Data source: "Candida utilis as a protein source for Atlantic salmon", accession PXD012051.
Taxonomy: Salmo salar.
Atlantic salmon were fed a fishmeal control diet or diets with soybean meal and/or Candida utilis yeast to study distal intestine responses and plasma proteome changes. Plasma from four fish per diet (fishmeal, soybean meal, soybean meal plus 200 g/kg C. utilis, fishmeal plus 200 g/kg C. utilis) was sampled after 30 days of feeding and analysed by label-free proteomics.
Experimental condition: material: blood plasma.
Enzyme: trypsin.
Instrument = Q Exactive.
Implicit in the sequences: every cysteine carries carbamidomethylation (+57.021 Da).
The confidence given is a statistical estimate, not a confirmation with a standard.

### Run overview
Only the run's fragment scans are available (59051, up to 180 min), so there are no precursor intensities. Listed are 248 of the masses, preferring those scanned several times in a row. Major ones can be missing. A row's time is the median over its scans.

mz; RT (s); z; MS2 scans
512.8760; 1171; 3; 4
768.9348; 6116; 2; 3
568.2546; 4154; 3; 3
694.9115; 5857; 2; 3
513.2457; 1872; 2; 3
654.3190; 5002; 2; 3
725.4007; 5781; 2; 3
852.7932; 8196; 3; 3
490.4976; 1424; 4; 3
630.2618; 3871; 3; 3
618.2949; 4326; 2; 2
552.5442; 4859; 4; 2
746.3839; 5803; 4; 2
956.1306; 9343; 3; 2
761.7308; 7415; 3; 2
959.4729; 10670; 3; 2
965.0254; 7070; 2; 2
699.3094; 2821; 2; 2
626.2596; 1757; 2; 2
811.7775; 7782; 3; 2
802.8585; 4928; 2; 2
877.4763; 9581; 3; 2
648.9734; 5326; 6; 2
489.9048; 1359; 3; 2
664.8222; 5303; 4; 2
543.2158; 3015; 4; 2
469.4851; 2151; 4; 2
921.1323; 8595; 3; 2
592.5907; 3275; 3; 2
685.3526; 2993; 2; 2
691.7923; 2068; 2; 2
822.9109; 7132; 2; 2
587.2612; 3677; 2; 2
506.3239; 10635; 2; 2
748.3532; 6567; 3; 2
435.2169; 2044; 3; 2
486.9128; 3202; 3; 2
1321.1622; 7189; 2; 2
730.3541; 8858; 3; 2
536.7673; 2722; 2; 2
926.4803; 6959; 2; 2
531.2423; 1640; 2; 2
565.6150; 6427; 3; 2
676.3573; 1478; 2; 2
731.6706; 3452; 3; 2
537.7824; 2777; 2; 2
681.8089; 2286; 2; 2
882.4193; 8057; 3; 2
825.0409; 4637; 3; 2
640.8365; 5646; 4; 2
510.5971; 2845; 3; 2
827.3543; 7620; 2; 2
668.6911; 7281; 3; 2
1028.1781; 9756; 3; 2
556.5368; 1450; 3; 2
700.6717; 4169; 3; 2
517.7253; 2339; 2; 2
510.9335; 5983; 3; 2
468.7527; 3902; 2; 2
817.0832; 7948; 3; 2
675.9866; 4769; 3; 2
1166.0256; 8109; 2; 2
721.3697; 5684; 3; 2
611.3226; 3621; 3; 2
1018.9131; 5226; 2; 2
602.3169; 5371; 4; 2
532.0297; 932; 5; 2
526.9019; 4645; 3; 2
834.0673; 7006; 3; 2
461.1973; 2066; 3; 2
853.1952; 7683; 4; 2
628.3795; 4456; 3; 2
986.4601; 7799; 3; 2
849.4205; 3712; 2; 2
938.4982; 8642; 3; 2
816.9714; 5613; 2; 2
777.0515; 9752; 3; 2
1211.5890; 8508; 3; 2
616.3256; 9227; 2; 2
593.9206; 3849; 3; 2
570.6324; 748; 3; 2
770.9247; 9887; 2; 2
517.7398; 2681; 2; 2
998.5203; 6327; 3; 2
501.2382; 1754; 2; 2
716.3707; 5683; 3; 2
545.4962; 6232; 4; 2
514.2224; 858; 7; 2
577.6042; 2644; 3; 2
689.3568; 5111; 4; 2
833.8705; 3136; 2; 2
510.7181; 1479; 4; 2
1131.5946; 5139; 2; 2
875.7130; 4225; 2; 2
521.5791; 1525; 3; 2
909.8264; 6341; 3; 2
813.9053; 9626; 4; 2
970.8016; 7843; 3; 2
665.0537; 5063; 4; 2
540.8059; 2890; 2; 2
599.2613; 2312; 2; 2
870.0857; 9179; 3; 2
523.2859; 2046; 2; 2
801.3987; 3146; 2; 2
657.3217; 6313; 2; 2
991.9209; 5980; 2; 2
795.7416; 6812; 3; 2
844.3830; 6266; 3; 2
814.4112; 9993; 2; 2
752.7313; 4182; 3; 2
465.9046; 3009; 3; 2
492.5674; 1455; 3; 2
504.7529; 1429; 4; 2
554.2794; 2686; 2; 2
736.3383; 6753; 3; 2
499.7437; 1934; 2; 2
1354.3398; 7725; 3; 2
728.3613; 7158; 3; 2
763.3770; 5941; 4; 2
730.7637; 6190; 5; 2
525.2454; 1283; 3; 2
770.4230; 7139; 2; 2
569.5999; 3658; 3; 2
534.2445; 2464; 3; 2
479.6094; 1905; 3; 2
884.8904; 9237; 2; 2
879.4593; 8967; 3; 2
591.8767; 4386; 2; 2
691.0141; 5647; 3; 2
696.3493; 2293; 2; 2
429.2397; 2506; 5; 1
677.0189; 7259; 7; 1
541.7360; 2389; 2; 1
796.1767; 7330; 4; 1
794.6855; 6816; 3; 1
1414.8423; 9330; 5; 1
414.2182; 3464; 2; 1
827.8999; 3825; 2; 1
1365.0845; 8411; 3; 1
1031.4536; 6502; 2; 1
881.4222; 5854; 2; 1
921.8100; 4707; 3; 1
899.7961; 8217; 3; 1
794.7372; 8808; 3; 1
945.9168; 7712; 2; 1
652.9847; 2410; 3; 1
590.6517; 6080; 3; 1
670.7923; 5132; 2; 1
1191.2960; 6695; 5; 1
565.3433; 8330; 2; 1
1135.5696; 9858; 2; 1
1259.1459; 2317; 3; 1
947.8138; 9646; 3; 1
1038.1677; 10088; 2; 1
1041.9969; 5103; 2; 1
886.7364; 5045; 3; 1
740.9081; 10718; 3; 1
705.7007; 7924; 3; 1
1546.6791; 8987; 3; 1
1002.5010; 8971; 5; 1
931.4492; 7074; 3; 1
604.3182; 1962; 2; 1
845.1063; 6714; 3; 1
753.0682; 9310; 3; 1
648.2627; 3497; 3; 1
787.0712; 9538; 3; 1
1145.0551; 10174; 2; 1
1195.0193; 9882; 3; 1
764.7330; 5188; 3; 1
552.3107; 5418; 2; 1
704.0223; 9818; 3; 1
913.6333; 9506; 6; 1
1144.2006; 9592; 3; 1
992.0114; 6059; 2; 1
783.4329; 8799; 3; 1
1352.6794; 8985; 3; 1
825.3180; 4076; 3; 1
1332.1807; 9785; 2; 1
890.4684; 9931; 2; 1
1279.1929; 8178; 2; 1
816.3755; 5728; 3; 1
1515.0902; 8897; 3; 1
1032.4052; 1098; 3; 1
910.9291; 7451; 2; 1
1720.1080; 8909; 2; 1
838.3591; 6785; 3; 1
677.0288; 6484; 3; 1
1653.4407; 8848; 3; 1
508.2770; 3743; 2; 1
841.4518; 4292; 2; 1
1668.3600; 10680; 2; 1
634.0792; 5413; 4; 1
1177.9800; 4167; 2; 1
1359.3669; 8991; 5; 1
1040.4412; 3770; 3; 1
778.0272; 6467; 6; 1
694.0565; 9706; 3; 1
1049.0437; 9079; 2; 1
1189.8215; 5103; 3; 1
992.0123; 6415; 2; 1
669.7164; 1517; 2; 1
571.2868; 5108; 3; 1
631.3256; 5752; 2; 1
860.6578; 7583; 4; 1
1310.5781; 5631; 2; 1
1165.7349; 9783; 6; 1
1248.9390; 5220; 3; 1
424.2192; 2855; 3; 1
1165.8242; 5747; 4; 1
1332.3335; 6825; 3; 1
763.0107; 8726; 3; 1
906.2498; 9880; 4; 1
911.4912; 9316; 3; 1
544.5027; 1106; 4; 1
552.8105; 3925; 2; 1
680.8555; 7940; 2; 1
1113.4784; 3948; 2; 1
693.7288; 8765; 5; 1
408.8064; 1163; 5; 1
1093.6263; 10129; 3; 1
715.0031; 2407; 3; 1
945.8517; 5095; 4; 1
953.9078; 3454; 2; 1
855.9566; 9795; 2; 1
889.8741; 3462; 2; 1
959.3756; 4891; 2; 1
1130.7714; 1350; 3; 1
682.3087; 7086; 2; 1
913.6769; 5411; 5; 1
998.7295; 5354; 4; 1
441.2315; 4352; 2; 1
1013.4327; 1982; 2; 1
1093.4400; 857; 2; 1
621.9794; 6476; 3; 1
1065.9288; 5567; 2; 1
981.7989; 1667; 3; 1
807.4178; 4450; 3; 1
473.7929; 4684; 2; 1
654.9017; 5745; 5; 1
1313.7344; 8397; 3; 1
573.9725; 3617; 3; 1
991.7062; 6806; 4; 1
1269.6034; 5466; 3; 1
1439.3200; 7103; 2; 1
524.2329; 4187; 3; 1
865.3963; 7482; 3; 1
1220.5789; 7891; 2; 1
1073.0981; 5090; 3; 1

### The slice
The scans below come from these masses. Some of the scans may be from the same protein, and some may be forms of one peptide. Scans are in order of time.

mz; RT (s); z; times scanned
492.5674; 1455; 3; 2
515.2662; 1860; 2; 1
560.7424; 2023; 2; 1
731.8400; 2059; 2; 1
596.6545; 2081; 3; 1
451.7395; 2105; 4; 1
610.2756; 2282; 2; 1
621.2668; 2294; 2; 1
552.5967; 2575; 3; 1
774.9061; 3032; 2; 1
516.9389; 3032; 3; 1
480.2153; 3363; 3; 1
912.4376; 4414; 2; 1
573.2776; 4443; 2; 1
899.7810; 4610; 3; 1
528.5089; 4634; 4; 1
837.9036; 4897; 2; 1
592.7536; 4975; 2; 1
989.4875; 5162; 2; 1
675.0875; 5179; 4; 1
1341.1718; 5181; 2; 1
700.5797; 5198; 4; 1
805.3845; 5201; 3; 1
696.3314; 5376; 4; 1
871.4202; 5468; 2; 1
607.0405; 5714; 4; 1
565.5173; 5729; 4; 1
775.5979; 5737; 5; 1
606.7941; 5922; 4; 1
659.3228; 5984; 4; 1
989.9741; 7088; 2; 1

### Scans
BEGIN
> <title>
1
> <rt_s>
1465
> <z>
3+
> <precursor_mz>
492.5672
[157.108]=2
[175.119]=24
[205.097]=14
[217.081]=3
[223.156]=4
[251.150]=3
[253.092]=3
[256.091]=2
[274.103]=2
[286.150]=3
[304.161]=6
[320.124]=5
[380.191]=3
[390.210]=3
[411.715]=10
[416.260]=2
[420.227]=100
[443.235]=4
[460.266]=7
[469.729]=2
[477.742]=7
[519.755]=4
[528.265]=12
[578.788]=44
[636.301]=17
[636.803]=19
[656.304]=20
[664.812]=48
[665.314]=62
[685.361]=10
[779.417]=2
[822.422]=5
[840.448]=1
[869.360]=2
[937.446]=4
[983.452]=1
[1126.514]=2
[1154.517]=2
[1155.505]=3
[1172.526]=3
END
Putative peptide: FGDTTDHIERER
Match confidence: secure, 99%
Source protein: Hemopexin (hpxa, A0A1S3PQV6)
Peak identities: {"y1": 175.119, "y2": 304.161, "y3": 460.266, "y6 2+": 420.227, "y7 2+": 477.742, "y8 2+": 528.265, "y9 2+": 578.788, "y10 2+": 636.301, "y11 2+": 664.812, "b2": 205.097, "b3": 320.124, "b10": 1172.526, "y1-H2O": 157.108, "y2-H2O": 286.150, "y3-NH3": 443.235, "y5-NH3": 685.361, "y6-NH3": 822.422, "y6-NH3 2+": 411.715, "y7-NH3": 937.446, "y8-NH3 2+": 519.755, "y11-NH3 2+": 656.304, "b10-H2O": 1154.517, "b10-NH3": 1155.505, "internal DT": 217.081, "internal HI-CO": 223.156, "internal HI": 251.150, "internal DH": 253.092, "internal GDT-H2O": 256.091, "internal GDT": 274.103, "internal HIE": 380.191, "y10 2+ isotope": 636.803, "y11 2+ isotope": 665.314}

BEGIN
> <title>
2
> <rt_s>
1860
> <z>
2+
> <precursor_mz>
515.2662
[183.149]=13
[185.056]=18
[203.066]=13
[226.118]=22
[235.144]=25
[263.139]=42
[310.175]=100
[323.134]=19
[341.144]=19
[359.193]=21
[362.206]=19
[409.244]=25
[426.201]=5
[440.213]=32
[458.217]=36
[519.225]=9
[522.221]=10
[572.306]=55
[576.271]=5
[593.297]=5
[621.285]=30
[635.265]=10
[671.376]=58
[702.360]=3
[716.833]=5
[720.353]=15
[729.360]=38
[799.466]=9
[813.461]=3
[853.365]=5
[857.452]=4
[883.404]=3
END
Putative peptide: DDKVYVYK
Match confidence: secure, 99%
Source protein: Hemopexin (hpxa, A0A1S3PQV6)
Peak identities: {"y2": 310.175, "y3": 409.244, "y4": 572.306, "y5": 671.376, "y6": 799.466, "b4": 458.217, "b5": 621.285, "b6": 720.353, "b7": 883.404, "b3-H2O": 341.144, "b4-H2O": 440.213, "a2": 203.066, "internal VY-CO": 235.144, "internal VY": 263.139, "internal VYV": 362.206, "internal YVY": 426.201}

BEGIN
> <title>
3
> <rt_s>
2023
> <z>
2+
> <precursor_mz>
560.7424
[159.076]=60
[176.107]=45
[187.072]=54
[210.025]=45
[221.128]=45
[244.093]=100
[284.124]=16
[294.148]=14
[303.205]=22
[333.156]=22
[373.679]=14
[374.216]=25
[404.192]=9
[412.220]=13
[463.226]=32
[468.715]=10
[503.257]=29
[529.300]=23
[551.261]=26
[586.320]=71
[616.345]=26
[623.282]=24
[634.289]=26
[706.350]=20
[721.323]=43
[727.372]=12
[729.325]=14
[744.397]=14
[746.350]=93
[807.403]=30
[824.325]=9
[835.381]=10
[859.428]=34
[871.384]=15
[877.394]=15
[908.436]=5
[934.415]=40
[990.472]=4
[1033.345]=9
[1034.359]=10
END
Putative peptide: DAGMCGPEGVK
Match confidence: secure, 99%
Source protein: Hemopexin (hpxa, A0A1S3PQV6)
Peak identities: {"y3": 303.205, "y5": 529.300, "y6": 586.320, "y7": 746.350, "y7 2+": 373.679, "y8": 877.394, "y9": 934.415, "b2": 187.072, "b3": 244.093, "y7-NH3": 729.325, "a2": 159.076, "internal GPE": 284.124}

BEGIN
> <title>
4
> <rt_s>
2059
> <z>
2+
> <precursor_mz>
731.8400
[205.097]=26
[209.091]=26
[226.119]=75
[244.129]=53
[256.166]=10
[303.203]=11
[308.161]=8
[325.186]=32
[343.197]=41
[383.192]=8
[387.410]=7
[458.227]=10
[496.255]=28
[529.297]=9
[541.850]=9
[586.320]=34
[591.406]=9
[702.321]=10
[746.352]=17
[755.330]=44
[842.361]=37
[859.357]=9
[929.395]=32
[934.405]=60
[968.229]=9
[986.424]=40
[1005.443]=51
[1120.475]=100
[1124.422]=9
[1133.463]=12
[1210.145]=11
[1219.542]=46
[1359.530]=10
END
Compared with scan 3, the neutral mass is about 342.20 Da heavier. Recurring here: scan 3's y3, y5, y6, y7 and y9.
Putative peptide: DKVDAGMCGPEGVK
Match confidence: secure, 99%
Source protein: Hemopexin (hpxa, A0A1S3PQV6)
Peak identities: {"y3": 303.203, "y5": 529.297, "y6": 586.320, "y7": 746.352, "y9": 934.405, "y10": 1005.443, "y11": 1120.475, "y12": 1219.542, "b2": 244.129, "b3": 343.197, "b4": 458.227, "b2-H2O": 226.119, "b3-H2O": 325.186, "internal PEGV": 383.192}

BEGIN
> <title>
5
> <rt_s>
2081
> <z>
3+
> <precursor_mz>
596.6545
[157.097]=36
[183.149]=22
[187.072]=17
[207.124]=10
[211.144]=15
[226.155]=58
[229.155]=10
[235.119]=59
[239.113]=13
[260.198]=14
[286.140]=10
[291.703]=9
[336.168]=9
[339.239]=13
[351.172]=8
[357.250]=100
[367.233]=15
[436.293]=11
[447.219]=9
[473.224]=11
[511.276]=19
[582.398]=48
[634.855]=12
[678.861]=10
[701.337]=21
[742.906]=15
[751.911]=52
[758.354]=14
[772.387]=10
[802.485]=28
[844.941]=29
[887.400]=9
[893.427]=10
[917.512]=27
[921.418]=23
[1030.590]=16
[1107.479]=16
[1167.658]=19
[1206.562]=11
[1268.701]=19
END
Putative peptide: VGEPHTHLDGYPKPLK
Match confidence: secure, 99%
Source protein: Hemopexin (hpxa, A0A1S3PQV6)
Peak identities: {"y2": 260.198, "y3": 357.250, "y5": 582.398, "y5 2+": 291.703, "y7": 802.485, "y8": 917.512, "y9": 1030.590, "y10": 1167.658, "y11": 1268.701, "y11 2+": 634.855, "y13 2+": 751.911, "y15 2+": 844.941, "b2": 157.097, "b3": 286.140, "b7": 758.354, "b11": 1206.562, "y3-H2O": 339.239, "y13-H2O 2+": 742.906, "internal PL-CO": 183.149, "internal GE": 187.072, "internal PH-CO": 207.124, "internal PL": 211.144, "internal PK": 226.155, "internal PH": 235.119, "internal HT": 239.113, "internal PHT": 336.168, "internal PKPL": 436.293, "internal PHTH": 473.224, "internal PHTHLD": 701.337}

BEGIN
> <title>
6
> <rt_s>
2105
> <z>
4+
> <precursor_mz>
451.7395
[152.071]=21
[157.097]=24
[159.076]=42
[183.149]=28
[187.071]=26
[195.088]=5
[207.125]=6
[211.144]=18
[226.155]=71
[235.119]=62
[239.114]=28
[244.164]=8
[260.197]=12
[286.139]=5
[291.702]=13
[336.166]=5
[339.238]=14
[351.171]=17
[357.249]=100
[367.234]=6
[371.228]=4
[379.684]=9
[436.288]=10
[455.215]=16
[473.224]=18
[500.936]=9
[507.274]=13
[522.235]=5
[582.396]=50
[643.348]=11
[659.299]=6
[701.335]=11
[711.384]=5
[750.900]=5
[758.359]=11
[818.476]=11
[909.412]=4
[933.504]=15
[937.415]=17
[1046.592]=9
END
Putative peptide: unassigned

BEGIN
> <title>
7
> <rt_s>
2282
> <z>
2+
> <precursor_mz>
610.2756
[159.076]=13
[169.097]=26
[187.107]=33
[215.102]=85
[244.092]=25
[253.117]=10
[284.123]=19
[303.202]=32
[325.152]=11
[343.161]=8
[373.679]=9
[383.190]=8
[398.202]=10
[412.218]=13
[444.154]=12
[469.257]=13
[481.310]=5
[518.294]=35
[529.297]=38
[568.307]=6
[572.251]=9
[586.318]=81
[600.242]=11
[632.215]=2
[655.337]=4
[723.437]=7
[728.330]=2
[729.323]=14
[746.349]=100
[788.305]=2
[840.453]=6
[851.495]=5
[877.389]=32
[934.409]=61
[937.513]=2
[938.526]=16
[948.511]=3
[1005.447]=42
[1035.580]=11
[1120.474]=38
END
Against scan 3, the neutral mass is about 99.07 Da heavier. Shared peaks include scan 3's y3, y5, y6, y7, y7 2+, y8 and y9. Shifted by that mass: scan 3's b3 to 343.161 (b4 here).
Putative peptide: VDAGMCGPEGVK
Match confidence: secure, 99%
Source protein: Hemopexin (hpxa, A0A1S3PQV6)
Peak identities: {"y3": 303.202, "y5": 529.297, "y6": 586.318, "y7": 746.349, "y7 2+": 373.679, "y8": 877.389, "y9": 934.409, "y10": 1005.447, "y11": 1120.474, "b2": 215.102, "b4": 343.161, "b8": 788.305, "y6-H2O": 568.307, "y7-NH3": 729.323, "b4-H2O": 325.152, "a2": 187.107, "internal DAG": 244.092, "internal GPE": 284.123, "internal PEGV": 383.190, "internal CGPE": 444.154}

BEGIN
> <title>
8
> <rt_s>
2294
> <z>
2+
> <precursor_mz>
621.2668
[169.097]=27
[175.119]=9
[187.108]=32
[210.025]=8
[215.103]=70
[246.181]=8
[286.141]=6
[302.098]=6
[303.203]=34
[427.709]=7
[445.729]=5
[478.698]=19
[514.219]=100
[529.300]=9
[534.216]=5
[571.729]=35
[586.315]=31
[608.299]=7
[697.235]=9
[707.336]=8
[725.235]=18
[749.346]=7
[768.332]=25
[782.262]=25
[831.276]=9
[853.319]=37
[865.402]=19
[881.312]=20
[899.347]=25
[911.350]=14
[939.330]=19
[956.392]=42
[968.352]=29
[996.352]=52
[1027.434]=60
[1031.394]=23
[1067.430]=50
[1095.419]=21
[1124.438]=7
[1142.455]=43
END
Compared with scan 7, this peptide measures about 21.98 Da heavier. Shared peaks include scan 7's b2 and y3. Shifted by that mass: that scan's y6 to 608.299, y7 to 768.332, y9 to 956.392, y10 to 1027.434, y11 to 1142.455.
Putative peptide: VDAGMCGPEGVK and a sodium ion in place of a proton (+21.982 Da), position not fixed by the fragments
Match confidence: probable, 90%
Source protein: Hemopexin (hpxa, A0A1S3PQV6)
Peak identities: {"y2": 246.181, "y3": 303.203, "y6": 608.299, "y7": 768.332, "y9": 956.392, "y9 2+": 478.698, "y10": 1027.434, "y10 2+": 514.219, "y11": 1142.455, "y11 2+": 571.729, "b2": 215.103, "b3": 286.141, "b9": 939.330, "b10": 996.352, "b11": 1095.419, "y11-H2O": 1124.438, "a2": 187.108, "a10": 968.352, "a11": 1067.430}

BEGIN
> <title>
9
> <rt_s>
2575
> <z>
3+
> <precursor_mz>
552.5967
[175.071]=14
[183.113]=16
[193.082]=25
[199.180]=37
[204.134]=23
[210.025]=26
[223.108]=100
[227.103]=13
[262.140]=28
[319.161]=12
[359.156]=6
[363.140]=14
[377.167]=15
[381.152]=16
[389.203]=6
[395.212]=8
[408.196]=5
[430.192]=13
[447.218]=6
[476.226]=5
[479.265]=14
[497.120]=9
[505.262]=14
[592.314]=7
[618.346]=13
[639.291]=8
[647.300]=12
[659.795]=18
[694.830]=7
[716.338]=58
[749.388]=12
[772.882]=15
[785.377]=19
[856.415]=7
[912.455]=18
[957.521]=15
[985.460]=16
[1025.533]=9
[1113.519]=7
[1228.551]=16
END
Putative peptide: SYENHLYMIKDDK
Match confidence: secure, 99%
Source protein: Hemopexin (hpxa, A0A1S3PQV6)
Peak identities: {"y2": 262.140, "y3": 377.167, "y4": 505.262, "y5": 618.346, "y6": 749.388, "y7": 912.455, "y8": 1025.533, "y3-H2O": 359.156, "y11-NH3 2+": 694.830, "a2": 223.108, "internal ENH-H2O": 363.140, "internal ENH": 381.152, "internal LYM": 408.196}

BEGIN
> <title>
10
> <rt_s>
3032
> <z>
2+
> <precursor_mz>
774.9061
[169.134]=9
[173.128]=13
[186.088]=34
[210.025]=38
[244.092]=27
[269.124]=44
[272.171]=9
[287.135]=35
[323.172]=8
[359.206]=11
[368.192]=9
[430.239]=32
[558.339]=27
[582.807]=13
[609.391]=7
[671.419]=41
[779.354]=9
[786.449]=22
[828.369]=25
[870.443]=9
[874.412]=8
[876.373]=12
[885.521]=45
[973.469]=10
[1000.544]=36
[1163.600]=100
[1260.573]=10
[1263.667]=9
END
Putative peptide: GQTVYDVDLKASPR
Match confidence: secure, 99%
Source protein: Hemopexin (hpxa, A0A1S3PQV6)
Peak identities: {"y2": 272.171, "y3": 359.206, "y4": 430.239, "y5": 558.339, "y6": 671.419, "y7": 786.449, "y8": 885.521, "y9": 1000.544, "y10": 1163.600, "b2": 186.088, "b3": 287.135, "b3-H2O": 269.124, "b4-H2O": 368.192, "b9-H2O": 973.469}

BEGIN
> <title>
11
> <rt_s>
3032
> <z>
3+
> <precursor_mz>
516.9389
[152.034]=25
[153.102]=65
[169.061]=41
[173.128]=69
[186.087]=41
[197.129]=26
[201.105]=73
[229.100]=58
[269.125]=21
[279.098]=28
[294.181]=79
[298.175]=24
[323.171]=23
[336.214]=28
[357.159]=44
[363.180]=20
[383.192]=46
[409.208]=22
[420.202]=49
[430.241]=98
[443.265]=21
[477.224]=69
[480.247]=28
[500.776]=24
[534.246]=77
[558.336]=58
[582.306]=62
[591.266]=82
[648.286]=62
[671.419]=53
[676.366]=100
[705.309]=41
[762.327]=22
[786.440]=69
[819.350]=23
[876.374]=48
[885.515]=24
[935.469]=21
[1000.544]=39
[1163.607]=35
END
Same neutral mass as scan 10, in a different charge state and at about the same time. The peaks in common include scan 10's b2, y4, y5, y6, y7, y8, y9 and y10.
Putative peptide: GQTVYDVDLKASPR
Match confidence: secure, 99%
Source protein: Hemopexin (hpxa, A0A1S3PQV6)
Peak identities: {"y4": 430.241, "y5": 558.336, "y6": 671.419, "y6 2+": 336.214, "y7": 786.440, "y8": 885.515, "y8 2+": 443.265, "y9": 1000.544, "y9 2+": 500.776, "y10": 1163.607, "y10 2+": 582.306, "b2": 186.087, "b2-NH3": 169.061, "b3-H2O": 269.125}

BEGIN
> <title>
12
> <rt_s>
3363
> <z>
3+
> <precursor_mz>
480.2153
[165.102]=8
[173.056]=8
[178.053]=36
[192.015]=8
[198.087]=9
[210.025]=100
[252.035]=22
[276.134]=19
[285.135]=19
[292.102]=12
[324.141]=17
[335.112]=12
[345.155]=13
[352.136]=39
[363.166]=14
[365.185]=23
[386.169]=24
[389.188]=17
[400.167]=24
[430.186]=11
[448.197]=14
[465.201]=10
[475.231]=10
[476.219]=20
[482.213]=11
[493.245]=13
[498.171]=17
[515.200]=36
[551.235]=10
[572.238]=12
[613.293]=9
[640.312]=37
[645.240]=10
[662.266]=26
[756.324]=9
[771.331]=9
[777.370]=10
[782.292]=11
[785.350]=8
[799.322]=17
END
Putative peptide: (+43.01)-GNHYFHFQSMK
Match confidence: probable, 85%
Source protein: Hemopexin (hpxa, A0A1S3PQV6)
Peak identities: {"y3": 365.185, "y4": 493.245, "y5": 640.312, "y6": 777.370, "y6 2+": 389.188, "b3": 352.136, "b4": 515.200, "b5": 662.266, "b6": 799.322, "b6 2+": 400.167, "y4-H2O": 475.231, "y4-NH3": 476.219, "b3-NH3": 335.112, "b4-NH3": 498.171, "b5-NH3": 645.240, "b6-NH3": 782.292, "b9-H2O 2+": 572.238, "a3": 324.141, "a6": 771.331, "internal FQ": 276.134, "internal FH": 285.135, "internal FQS-H2O": 345.155, "internal FQS": 363.166, "internal HYF": 448.197}

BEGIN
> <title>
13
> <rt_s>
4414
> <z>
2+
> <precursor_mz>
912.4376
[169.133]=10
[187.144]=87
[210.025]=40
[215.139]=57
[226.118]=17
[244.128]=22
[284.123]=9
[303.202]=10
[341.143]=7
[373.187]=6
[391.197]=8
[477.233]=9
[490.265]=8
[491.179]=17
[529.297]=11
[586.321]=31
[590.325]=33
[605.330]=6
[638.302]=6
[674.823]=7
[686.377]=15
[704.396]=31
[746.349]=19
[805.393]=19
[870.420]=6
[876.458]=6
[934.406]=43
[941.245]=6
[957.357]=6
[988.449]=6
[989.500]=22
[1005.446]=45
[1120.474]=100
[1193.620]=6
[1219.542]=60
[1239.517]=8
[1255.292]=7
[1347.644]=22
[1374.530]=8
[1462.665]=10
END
Compared with scan 4, this peptide measures about 361.20 Da heavier. The peaks in common include scan 4's y3, y5, y6, y7, y9, y10, y11 and y12. Shifted by that mass: scan 4's b2 to 605.330 (b5 here), b3 to 704.396 (b6 here).
Putative peptide: TLFDKVDAGMCGPEGVK
Match confidence: secure, 99%
Source protein: Hemopexin (hpxa, A0A1S3PQV6)
Peak identities: {"y3": 303.202, "y5": 529.297, "y6": 586.321, "y7": 746.349, "y9": 934.406, "y10": 1005.446, "y11": 1120.474, "y12": 1219.542, "y13": 1347.644, "y14": 1462.665, "b2": 215.139, "b4": 477.233, "b5": 605.330, "b6": 704.396, "a2": 187.144, "internal DK": 244.128, "internal GPE": 284.123, "internal GPEG": 341.143, "internal FDK": 391.197, "internal FDKV": 490.265}

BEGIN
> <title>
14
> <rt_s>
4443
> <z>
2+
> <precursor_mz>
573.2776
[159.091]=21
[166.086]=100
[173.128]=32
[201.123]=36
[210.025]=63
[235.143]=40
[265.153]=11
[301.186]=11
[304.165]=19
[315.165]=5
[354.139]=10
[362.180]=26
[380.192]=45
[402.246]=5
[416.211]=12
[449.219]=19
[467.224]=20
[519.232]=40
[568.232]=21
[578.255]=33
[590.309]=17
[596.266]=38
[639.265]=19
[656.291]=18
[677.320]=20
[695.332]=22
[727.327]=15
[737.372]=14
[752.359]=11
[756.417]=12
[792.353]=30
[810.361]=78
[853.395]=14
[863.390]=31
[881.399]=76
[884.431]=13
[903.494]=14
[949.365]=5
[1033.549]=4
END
Putative peptide: ELHSEVDAVF
Match confidence: secure, 99%
Source protein: Hemopexin (hpxa, A0A1S3PQV6)
Peak identities: {"y1": 166.086, "y2": 265.153, "b3": 380.192, "b4": 467.224, "b5": 596.266, "b6": 695.332, "b7": 810.361, "b8": 881.399, "b3-H2O": 362.180, "b5-H2O": 578.255, "b6-H2O": 677.320, "b7-H2O": 792.353, "b8-H2O": 863.390, "internal HSE": 354.139}

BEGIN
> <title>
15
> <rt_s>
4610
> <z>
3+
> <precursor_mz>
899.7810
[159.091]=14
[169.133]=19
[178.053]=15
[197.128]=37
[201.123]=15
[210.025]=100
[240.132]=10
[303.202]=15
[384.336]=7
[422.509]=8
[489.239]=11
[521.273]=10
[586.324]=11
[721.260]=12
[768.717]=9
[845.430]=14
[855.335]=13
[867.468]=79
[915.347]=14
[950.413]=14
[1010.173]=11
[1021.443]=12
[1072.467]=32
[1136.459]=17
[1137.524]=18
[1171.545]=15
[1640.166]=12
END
Putative peptide: VPVKEGTFTLFDKVDAGM(+15.99)CGPEGVK
Match confidence: probable, 90%
Source protein: Hemopexin (hpxa, A0A1S3PQV6)
Peak identities: {"y3": 303.202, "y6": 586.324, "y9": 950.413, "y10": 1021.443, "y11": 1136.459, "y21 2+": 1137.524, "b2": 197.128, "y11-CH4SO": 1072.467, "y12-CH4SO": 1171.545, "a2": 169.133}

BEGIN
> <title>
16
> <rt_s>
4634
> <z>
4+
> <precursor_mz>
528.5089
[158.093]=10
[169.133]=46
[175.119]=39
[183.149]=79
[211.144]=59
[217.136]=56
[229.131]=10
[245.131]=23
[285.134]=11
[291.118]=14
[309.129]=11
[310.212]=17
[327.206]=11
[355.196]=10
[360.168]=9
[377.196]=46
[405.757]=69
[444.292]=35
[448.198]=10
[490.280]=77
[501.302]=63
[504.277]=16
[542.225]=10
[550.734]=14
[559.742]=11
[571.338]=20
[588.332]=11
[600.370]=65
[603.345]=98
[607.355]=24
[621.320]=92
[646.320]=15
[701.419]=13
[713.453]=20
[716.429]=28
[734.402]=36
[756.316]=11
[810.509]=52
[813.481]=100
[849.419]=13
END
Putative peptide: GNHYFHFQSMKIMLMAR
Match confidence: secure, 99%
Source protein: Hemopexin (hpxa, A0A1S3PQV6)
Peak identities: {"y1": 175.119, "y3": 377.196, "y4": 490.280, "y5": 621.320, "y6": 734.402, "b3": 309.129, "b6": 756.316, "b9 2+": 559.742, "y1-NH3": 158.093, "y2-NH3": 229.131, "y3-NH3": 360.168, "b3-H2O": 291.118, "b9-H2O 2+": 550.734, "internal HYF": 448.198}
Probable co-eluting peptide: LMPIVETVR [z=2] - b2 245.131, y4 504.277, y5 603.345, y6 716.429, y7 813.481

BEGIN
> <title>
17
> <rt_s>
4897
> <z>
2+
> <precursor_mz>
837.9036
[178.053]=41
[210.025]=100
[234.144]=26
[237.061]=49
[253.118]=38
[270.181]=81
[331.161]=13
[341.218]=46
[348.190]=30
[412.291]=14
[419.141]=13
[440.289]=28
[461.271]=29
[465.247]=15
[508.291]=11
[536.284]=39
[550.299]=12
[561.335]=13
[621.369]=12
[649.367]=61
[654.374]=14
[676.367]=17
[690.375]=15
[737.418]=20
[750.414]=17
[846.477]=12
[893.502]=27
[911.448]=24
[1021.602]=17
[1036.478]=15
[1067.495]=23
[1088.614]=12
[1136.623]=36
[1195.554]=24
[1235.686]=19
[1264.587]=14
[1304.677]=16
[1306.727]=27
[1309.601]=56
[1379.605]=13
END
Putative peptide: VHLDAITSDDAGNIYA
Match confidence: secure, 99%
Source protein: Hemopexin (hpxa, A0A1S3PQV6)
Peak identities: {"y2": 253.118, "b4": 465.247, "b5": 536.284, "b6": 649.367, "b7": 750.414, "b10": 1067.495, "b12": 1195.554, "b13": 1309.601, "y3-H2O": 348.190, "a5": 508.291, "a6": 621.369, "internal TSDD": 419.141}

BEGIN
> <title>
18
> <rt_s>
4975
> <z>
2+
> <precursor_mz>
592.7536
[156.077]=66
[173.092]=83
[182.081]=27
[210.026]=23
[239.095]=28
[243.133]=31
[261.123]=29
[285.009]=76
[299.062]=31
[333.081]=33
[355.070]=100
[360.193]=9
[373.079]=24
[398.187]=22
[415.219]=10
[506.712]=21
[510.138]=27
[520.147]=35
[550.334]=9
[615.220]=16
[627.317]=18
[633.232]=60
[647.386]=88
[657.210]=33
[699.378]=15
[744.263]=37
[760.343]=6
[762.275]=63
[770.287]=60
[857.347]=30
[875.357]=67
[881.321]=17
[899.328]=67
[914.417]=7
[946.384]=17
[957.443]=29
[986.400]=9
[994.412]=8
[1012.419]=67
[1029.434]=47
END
Putative peptide: TALELFGCDH + a sodium ion in place of a proton (+21.982 Da) (site open)
Match confidence: probable, 90%
Source protein: Hemopexin (hpxa, A0A1S3PQV6)
Peak identities: {"y1": 156.077, "y4": 510.138, "y5": 657.210, "y6": 770.287, "y7": 899.328, "y8": 1012.419, "y8 2+": 506.712, "b2": 173.092, "b4": 415.219, "b9": 1029.434, "y7-H2O": 881.321, "y8-H2O": 994.412, "internal GCD(+21.98)": 355.070}

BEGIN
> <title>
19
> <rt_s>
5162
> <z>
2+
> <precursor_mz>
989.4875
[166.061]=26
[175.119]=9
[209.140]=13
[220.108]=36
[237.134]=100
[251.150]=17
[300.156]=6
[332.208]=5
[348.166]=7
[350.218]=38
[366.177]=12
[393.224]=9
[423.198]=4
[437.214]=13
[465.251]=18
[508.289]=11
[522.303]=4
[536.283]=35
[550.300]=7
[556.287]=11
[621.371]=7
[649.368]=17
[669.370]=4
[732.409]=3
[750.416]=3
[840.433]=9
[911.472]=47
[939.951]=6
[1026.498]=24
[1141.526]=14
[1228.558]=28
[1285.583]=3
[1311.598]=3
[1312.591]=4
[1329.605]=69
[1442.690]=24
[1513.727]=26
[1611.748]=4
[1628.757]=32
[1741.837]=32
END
Against scan 17, the neutral mass is about 303.17 Da heavier. Shared peaks include scan 17's b5, b6 and b7. Moved by the same mass: scan 17's y2 to 556.287 (y4 here).
Putative peptide: VHLDAITSDDAGNIYAFR
Match confidence: secure, 99%
Source protein: Hemopexin (hpxa, A0A1S3PQV6)
Peak identities: {"y1": 175.119, "y3": 393.224, "y4": 556.287, "y5": 669.370, "y7": 840.433, "y8": 911.472, "y9": 1026.498, "y10": 1141.526, "y11": 1228.558, "y12": 1329.605, "y13": 1442.690, "y14": 1513.727, "y15": 1628.757, "y16": 1741.837, "y17 2+": 939.951, "b2": 237.134, "b3": 350.218, "b5": 536.283, "b6": 649.368, "b7": 750.416, "y12-H2O": 1311.598, "y12-NH3": 1312.591, "b3-H2O": 332.208, "b7-H2O": 732.409, "a2": 209.140, "a5": 508.289, "a6": 621.371, "internal HL": 251.150, "internal LDA": 300.156, "internal HLD": 366.177, "internal HLDA": 437.214}

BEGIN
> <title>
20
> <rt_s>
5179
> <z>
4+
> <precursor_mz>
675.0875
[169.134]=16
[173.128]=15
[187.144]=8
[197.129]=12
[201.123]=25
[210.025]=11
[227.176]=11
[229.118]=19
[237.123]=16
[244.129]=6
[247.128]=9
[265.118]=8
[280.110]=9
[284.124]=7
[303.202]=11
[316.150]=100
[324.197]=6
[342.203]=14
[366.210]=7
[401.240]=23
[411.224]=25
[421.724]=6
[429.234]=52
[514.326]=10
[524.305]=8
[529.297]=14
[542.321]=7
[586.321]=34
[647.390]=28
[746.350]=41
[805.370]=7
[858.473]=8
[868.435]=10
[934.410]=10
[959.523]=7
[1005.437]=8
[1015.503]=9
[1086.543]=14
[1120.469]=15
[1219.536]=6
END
The same neutral mass as scan 15, at another charge, but 9 min later. Shared peaks include that scan's b2, y3 and y6.
Putative peptide: VPVKEGTFTLFDKVDAGM(+15.99)CGPEGVK
Match confidence: probable, 90%
Source protein: Hemopexin (hpxa, A0A1S3PQV6)
Peak identities: {"y3": 303.202, "y5": 529.297, "y6": 586.321, "y7": 746.350, "b2": 197.129, "b8": 858.473, "b9": 959.523, "a2": 169.134, "internal GPE": 284.124}

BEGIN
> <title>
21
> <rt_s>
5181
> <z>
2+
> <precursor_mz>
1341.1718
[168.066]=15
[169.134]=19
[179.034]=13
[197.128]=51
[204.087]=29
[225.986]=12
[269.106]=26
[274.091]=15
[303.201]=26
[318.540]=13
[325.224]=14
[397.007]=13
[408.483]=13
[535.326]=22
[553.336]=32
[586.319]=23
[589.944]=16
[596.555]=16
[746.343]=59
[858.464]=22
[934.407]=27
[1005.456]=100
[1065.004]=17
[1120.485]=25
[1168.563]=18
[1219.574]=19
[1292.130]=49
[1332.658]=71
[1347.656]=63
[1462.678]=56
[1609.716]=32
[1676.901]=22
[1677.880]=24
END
Against scan 20, this peptide measures about 15.99 Da lighter. Shared peaks include scan 20's b2, b8, y3, y6 and y7.
Putative peptide: VPVKEGTFTLFDKVDAGMCGPEGVK
Match confidence: secure, 99%
Source protein: Hemopexin (hpxa, A0A1S3PQV6)
Peak identities: {"y3": 303.201, "y6": 586.319, "y7": 746.343, "y9": 934.407, "y10": 1005.456, "y11": 1120.485, "y13": 1347.656, "y14": 1462.678, "y15": 1609.716, "y20 2+": 1065.004, "b2": 197.128, "b5": 553.336, "b8": 858.464, "b15": 1676.901, "b5-H2O": 535.326, "a2": 169.134, "precursor-NH3 2+": 1332.658, "internal PVK": 325.224}

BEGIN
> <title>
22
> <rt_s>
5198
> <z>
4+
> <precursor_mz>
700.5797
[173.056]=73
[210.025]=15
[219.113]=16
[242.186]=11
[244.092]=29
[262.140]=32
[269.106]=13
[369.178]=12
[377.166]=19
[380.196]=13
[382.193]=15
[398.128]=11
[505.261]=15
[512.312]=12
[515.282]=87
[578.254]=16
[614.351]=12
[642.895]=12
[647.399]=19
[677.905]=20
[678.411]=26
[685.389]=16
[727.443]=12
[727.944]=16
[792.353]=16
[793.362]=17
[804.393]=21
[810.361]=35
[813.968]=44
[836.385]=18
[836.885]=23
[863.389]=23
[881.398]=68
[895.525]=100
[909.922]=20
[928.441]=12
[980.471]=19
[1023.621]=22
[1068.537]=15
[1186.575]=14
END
Putative peptide: ELHSEVDAVFSYENHLYM(+15.99)IKDDK selected as M+1
Match confidence: probable, 90%
Source protein: Hemopexin (hpxa, A0A1S3PQV6)
Peak identities: {"y2": 262.140, "y3": 377.166, "y4": 505.261, "y7": 928.441, "y13 2+": 836.385, "y14 2+": 909.922, "b3": 380.196, "b7": 810.361, "b8": 881.398, "b9": 980.471, "b5-H2O": 578.254, "b7-H2O": 792.353, "b8-H2O": 863.389, "b7-H2O isotope": 793.362, "y13 2+ isotope": 836.885}

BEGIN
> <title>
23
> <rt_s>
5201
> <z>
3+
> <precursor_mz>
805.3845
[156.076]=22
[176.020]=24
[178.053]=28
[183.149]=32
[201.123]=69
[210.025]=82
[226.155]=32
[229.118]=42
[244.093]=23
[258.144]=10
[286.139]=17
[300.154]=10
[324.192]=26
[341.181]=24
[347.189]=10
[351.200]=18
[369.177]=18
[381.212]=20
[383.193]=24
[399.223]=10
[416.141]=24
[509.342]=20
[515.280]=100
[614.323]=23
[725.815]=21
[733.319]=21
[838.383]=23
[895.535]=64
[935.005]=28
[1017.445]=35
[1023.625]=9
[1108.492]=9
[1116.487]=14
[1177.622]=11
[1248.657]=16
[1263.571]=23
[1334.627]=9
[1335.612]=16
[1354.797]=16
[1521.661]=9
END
Putative peptide: EVLGVEGPIDAAFVCQDHHIAH
Match confidence: probable, 90%
Source protein: Hemopexin (hpxa, A0A1S3PQV6)
Peak identities: {"y1": 156.076, "y5": 614.323, "y8": 1017.445, "y9": 1116.487, "y10": 1263.571, "y11": 1334.627, "b2": 229.118, "b4": 399.223, "b3-H2O": 324.192, "b4-H2O": 381.212, "a2": 201.123, "internal GVE": 286.139, "internal IDA": 300.154, "internal VEGP": 383.193}

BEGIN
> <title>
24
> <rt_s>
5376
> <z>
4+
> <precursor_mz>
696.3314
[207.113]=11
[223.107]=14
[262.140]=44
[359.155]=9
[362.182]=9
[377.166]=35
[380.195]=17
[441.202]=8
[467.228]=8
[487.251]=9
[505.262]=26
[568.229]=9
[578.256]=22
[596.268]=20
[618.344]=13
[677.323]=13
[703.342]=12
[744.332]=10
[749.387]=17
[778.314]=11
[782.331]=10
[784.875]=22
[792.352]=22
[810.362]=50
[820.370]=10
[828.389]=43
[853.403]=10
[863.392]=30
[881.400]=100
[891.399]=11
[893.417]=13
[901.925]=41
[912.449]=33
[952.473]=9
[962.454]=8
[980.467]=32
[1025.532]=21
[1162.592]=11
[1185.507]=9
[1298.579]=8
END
Relative to scan 9, this peptide measures about 1126.53 Da heavier. The peaks in common include that scan's y2, y3, y4, y5, y6, y7 and y8.
Putative peptide: ELHSEVDAVFSYENHLYMIKDDK
Match confidence: secure, 99%
Source protein: Hemopexin (hpxa, A0A1S3PQV6)
Peak identities: {"y2": 262.140, "y3": 377.166, "y4": 505.262, "y5": 618.344, "y6": 749.387, "y7": 912.449, "y8": 1025.532, "y9": 1162.592, "y11 2+": 703.342, "y12 2+": 784.875, "y13 2+": 828.389, "y14 2+": 901.925, "b3": 380.195, "b4": 467.228, "b5": 596.268, "b7": 810.362, "b8": 881.400, "b8 2+": 441.202, "b9": 980.467, "y3-H2O": 359.155, "y4-H2O": 487.251, "y14-NH3 2+": 893.417, "b3-H2O": 362.182, "b5-H2O": 578.256, "b6-H2O": 677.323, "b7-H2O": 792.352, "b8-H2O": 863.392, "b9-H2O": 962.454, "a8": 853.403, "a9": 952.473}

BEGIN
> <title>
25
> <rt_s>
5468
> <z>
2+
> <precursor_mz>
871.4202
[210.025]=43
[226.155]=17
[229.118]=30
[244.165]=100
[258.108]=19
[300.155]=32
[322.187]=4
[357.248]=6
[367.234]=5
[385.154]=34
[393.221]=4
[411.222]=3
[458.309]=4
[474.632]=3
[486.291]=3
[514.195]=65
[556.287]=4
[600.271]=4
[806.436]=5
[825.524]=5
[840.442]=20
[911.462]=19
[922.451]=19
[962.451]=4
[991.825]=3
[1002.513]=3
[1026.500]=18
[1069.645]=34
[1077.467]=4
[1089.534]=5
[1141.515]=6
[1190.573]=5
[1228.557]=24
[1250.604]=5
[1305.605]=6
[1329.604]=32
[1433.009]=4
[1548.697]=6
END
Compared with scan 19, this peptide measures about 236.13 Da lighter. The peaks in common include scan 19's y3, y4, y7, y9, y11 and y12. Shifted by that mass: that scan's b5 to 300.155 (b3 here).
Putative peptide: LDAITSDDAGNIYAFR
Match confidence: secure, 99%
Source protein: Hemopexin (hpxa, A0A1S3PQV6)
Peak identities: {"y2": 322.187, "y3": 393.221, "y4": 556.287, "y7": 840.442, "y9": 1026.500, "y11": 1228.557, "y12": 1329.604, "b2": 229.118, "b3": 300.155}

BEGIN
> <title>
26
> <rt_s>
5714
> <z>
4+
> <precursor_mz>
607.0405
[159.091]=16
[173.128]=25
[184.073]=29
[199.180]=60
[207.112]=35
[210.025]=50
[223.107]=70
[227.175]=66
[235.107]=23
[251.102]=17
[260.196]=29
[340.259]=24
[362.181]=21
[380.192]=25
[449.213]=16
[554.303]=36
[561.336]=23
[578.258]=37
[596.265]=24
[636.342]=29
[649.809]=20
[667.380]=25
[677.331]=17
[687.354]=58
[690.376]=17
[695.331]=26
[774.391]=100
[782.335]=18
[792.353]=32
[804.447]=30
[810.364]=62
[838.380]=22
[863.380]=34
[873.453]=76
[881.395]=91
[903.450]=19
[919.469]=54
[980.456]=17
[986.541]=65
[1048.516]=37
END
Against scan 24, this peptide measures about 357.16 Da lighter. Shared peaks include that scan's b3, b5, b7, b8 and b9. Shifted by that mass, divided by the ion's charge: scan 24's y13 2+ to 649.809 (y10 2+ here).
Putative peptide: ELHSEVDAVFSYEN(+0.98)HLYMIK
Match confidence: secure, 99%
Source protein: Hemopexin (hpxa, A0A1S3PQV6)
Peak identities: {"y2": 260.196, "y4": 554.303, "y5": 667.380, "y6": 804.447, "y7": 919.469, "y8": 1048.516, "y10 2+": 649.809, "b3": 380.192, "b5": 596.265, "b6": 695.331, "b7": 810.364, "b8": 881.395, "b9": 980.456, "b3-H2O": 362.181, "b4-H2O": 449.213, "b5-H2O": 578.258, "b6-H2O": 677.331, "b7-H2O": 792.353, "b8-H2O": 863.380, "internal FS-CO": 207.112, "internal SY-CO": 223.107, "internal FS": 235.107, "internal SY": 251.102}

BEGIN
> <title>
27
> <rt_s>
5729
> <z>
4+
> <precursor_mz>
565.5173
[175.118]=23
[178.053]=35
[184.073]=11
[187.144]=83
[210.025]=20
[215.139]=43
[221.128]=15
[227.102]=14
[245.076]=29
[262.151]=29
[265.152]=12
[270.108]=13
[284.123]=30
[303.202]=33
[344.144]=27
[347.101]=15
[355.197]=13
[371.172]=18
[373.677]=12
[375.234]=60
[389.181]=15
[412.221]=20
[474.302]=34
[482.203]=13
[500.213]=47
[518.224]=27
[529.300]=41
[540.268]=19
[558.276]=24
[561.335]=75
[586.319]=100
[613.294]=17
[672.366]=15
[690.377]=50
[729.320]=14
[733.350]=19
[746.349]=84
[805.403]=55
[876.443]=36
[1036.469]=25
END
Putative peptide: EGTFTLFDKVDAGMCGPEGVK selected as M+1
Match confidence: uncertain, 60%
Source protein: Hemopexin (hpxa, A0A1S3PQV6), if the peptide is right
Peak identities: {"y3": 303.202, "y5": 529.300, "y5 2+": 265.152, "y6": 586.319, "y7": 746.349, "y7 2+": 373.677, "y7-NH3": 729.320, "b3-H2O": 270.108, "b5-H2O": 518.224, "internal GPE": 284.123}

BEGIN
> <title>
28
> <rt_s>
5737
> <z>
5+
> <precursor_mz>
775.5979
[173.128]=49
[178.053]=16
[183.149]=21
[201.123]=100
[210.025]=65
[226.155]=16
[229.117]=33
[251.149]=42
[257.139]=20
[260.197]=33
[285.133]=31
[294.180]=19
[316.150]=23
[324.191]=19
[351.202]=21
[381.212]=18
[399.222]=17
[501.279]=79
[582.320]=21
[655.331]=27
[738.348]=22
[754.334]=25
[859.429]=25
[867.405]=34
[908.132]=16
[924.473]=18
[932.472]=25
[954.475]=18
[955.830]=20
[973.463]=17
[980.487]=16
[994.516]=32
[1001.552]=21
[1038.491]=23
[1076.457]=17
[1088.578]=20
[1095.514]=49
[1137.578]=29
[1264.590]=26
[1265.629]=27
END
Putative peptide: EVLGVEGPIDAAFVCQDHHIAHVIKGQTVYDVDLK selected as M+1
Match confidence: uncertain, 55%
Source protein: Hemopexin (hpxa, A0A1S3PQV6), if the peptide is right
Peak identities: {"y2": 260.197, "y10": 1137.578, "y23 3+": 908.132, "b2": 229.117, "b4": 399.222, "b3-H2O": 324.191, "b4-H2O": 381.212, "a2": 201.123}

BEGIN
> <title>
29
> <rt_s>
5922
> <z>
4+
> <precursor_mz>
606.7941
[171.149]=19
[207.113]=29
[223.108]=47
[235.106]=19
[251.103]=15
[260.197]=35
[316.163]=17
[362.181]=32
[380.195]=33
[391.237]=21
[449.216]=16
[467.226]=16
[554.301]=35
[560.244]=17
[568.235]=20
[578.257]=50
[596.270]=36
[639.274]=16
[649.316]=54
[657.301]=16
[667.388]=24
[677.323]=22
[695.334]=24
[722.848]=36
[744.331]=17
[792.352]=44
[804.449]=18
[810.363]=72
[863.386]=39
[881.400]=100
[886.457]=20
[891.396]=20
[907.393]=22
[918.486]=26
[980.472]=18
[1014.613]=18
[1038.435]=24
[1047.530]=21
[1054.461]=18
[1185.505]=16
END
Against scan 26, the neutral mass is about 0.99 Da lighter. Recurring here: that scan's b6, b7, b8, b9, y2, y4, y5 and y6. Moved by the same mass, divided by the ion's charge: scan 26's y7 to 918.486, y8 to 1047.530, y10 2+ to 649.316.
Putative peptide: ELHSEVDAVFSYENHLYMIK
Match confidence: secure, 99%
Source protein: Hemopexin (hpxa, A0A1S3PQV6)
Peak identities: {"y2": 260.197, "y3": 391.237, "y4": 554.301, "y5": 667.388, "y6": 804.449, "y7": 918.486, "y8": 1047.530, "y10 2+": 649.316, "y11 2+": 722.848, "b3": 380.195, "b4": 467.226, "b5": 596.270, "b6": 695.334, "b7": 810.363, "b8": 881.400, "b9": 980.472, "b3-H2O": 362.181, "b4-H2O": 449.216, "b5-H2O": 578.257, "b6-H2O": 677.323, "b7-H2O": 792.352, "b8-H2O": 863.386, "internal FS-CO": 207.113, "internal SY-CO": 223.108, "internal FS": 235.106, "internal SY": 251.103}

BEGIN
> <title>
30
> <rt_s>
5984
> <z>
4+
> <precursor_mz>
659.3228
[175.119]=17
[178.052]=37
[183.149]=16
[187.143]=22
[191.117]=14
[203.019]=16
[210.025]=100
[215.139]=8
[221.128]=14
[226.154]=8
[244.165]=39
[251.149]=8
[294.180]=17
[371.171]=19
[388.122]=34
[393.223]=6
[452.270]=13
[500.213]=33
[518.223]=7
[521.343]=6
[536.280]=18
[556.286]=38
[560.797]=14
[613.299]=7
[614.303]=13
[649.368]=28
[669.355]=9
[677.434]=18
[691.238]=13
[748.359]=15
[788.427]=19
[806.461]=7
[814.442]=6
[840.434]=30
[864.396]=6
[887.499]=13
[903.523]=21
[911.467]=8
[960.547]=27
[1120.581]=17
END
Putative peptide: EGTFTLFDKVDAGMCGPEGVKVFK selected as M+2
Match confidence: probable, 90%
Source protein: Hemopexin (hpxa, A0A1S3PQV6)
Peak identities: {"y2": 294.180, "y4": 521.343, "y6": 677.434, "y8": 903.523, "y8 2+": 452.270, "y9": 960.547, "y10": 1120.581, "y10 2+": 560.797, "b5-H2O": 518.223}

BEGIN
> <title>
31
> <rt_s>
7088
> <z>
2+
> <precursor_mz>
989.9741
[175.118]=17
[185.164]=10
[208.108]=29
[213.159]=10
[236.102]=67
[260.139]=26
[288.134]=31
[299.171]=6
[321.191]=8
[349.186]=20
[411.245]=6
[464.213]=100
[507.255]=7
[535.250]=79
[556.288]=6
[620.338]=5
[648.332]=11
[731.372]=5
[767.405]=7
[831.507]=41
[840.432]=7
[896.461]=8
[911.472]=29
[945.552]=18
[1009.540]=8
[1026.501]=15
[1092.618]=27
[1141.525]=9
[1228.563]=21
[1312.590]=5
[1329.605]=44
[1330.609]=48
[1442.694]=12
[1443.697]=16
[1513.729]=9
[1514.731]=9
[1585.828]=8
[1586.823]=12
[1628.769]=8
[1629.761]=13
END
Putative peptide: no reliable match

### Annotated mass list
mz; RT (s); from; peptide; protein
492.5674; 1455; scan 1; FGDTTDHIERER; hpxa
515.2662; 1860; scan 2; DDKVYVYK; hpxa
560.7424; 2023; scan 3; DAGMCGPEGVK; hpxa
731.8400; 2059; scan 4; DKVDAGMCGPEGVK; hpxa
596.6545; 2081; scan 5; VGEPHTHLDGYPKPLK; hpxa
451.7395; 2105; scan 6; unlabelled; -
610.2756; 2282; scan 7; VDAGMCGPEGVK; hpxa
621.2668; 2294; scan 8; VDAGMCGPEGVK with a sodium ion in place of a proton (+21.982 Da); the site is not settled; hpxa
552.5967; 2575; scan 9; SYENHLYMIKDDK; hpxa
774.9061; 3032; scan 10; GQTVYDVDLKASPR; hpxa
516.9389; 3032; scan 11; GQTVYDVDLKASPR; hpxa
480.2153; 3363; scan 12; (+43.01)-GNHYFHFQSMK; hpxa
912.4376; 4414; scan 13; TLFDKVDAGMCGPEGVK; hpxa
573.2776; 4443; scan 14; ELHSEVDAVF; hpxa
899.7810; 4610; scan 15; VPVKEGTFTLFDKVDAGM(+15.99)CGPEGVK; hpxa
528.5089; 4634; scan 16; GNHYFHFQSMKIMLMAR; hpxa
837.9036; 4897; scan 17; VHLDAITSDDAGNIYA; hpxa
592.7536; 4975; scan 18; TALELFGCDH with a sodium ion in place of a proton (+21.982 Da) (unlocalised); hpxa
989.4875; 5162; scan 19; VHLDAITSDDAGNIYAFR; hpxa
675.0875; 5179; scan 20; VPVKEGTFTLFDKVDAGM(+15.99)CGPEGVK; hpxa
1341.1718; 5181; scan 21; VPVKEGTFTLFDKVDAGMCGPEGVK; hpxa
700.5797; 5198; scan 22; ELHSEVDAVFSYENHLYM(+15.99)IKDDK selected as M+1; hpxa
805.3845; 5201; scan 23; EVLGVEGPIDAAFVCQDHHIAH; hpxa
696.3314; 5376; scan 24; ELHSEVDAVFSYENHLYMIKDDK; hpxa
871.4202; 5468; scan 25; LDAITSDDAGNIYAFR; hpxa
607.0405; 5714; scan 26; ELHSEVDAVFSYEN(+0.98)HLYMIK; hpxa
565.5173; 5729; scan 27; EGTFTLFDKVDAGMCGPEGVK selected as M+1 (uncertain); hpxa, if the peptide is right
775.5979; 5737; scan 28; EVLGVEGPIDAAFVCQDHHIAHVIKGQTVYDVDLK selected as M+1 (uncertain); hpxa, if the peptide is right
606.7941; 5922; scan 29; ELHSEVDAVFSYENHLYMIK; hpxa
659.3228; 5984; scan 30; EGTFTLFDKVDAGMCGPEGVKVFK selected as M+2; hpxa
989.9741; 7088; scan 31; unlabelled; -

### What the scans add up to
- Scans 1, 2, 3, 4, 5, 7, 8, 9, 10, 11, 12, 13, 14, 15, 16, 17, 18, 19, 20, 21, 22, 23, 24, 25, 26, 29 and 30: 21 peptides of Hemopexin (hpxa, A0A1S3PQV6). These scans cover residues 247-258, 262-279, 304-369, 373-431 and 439-448 of its 448 residues. Scans 27 and 28 may belong here too.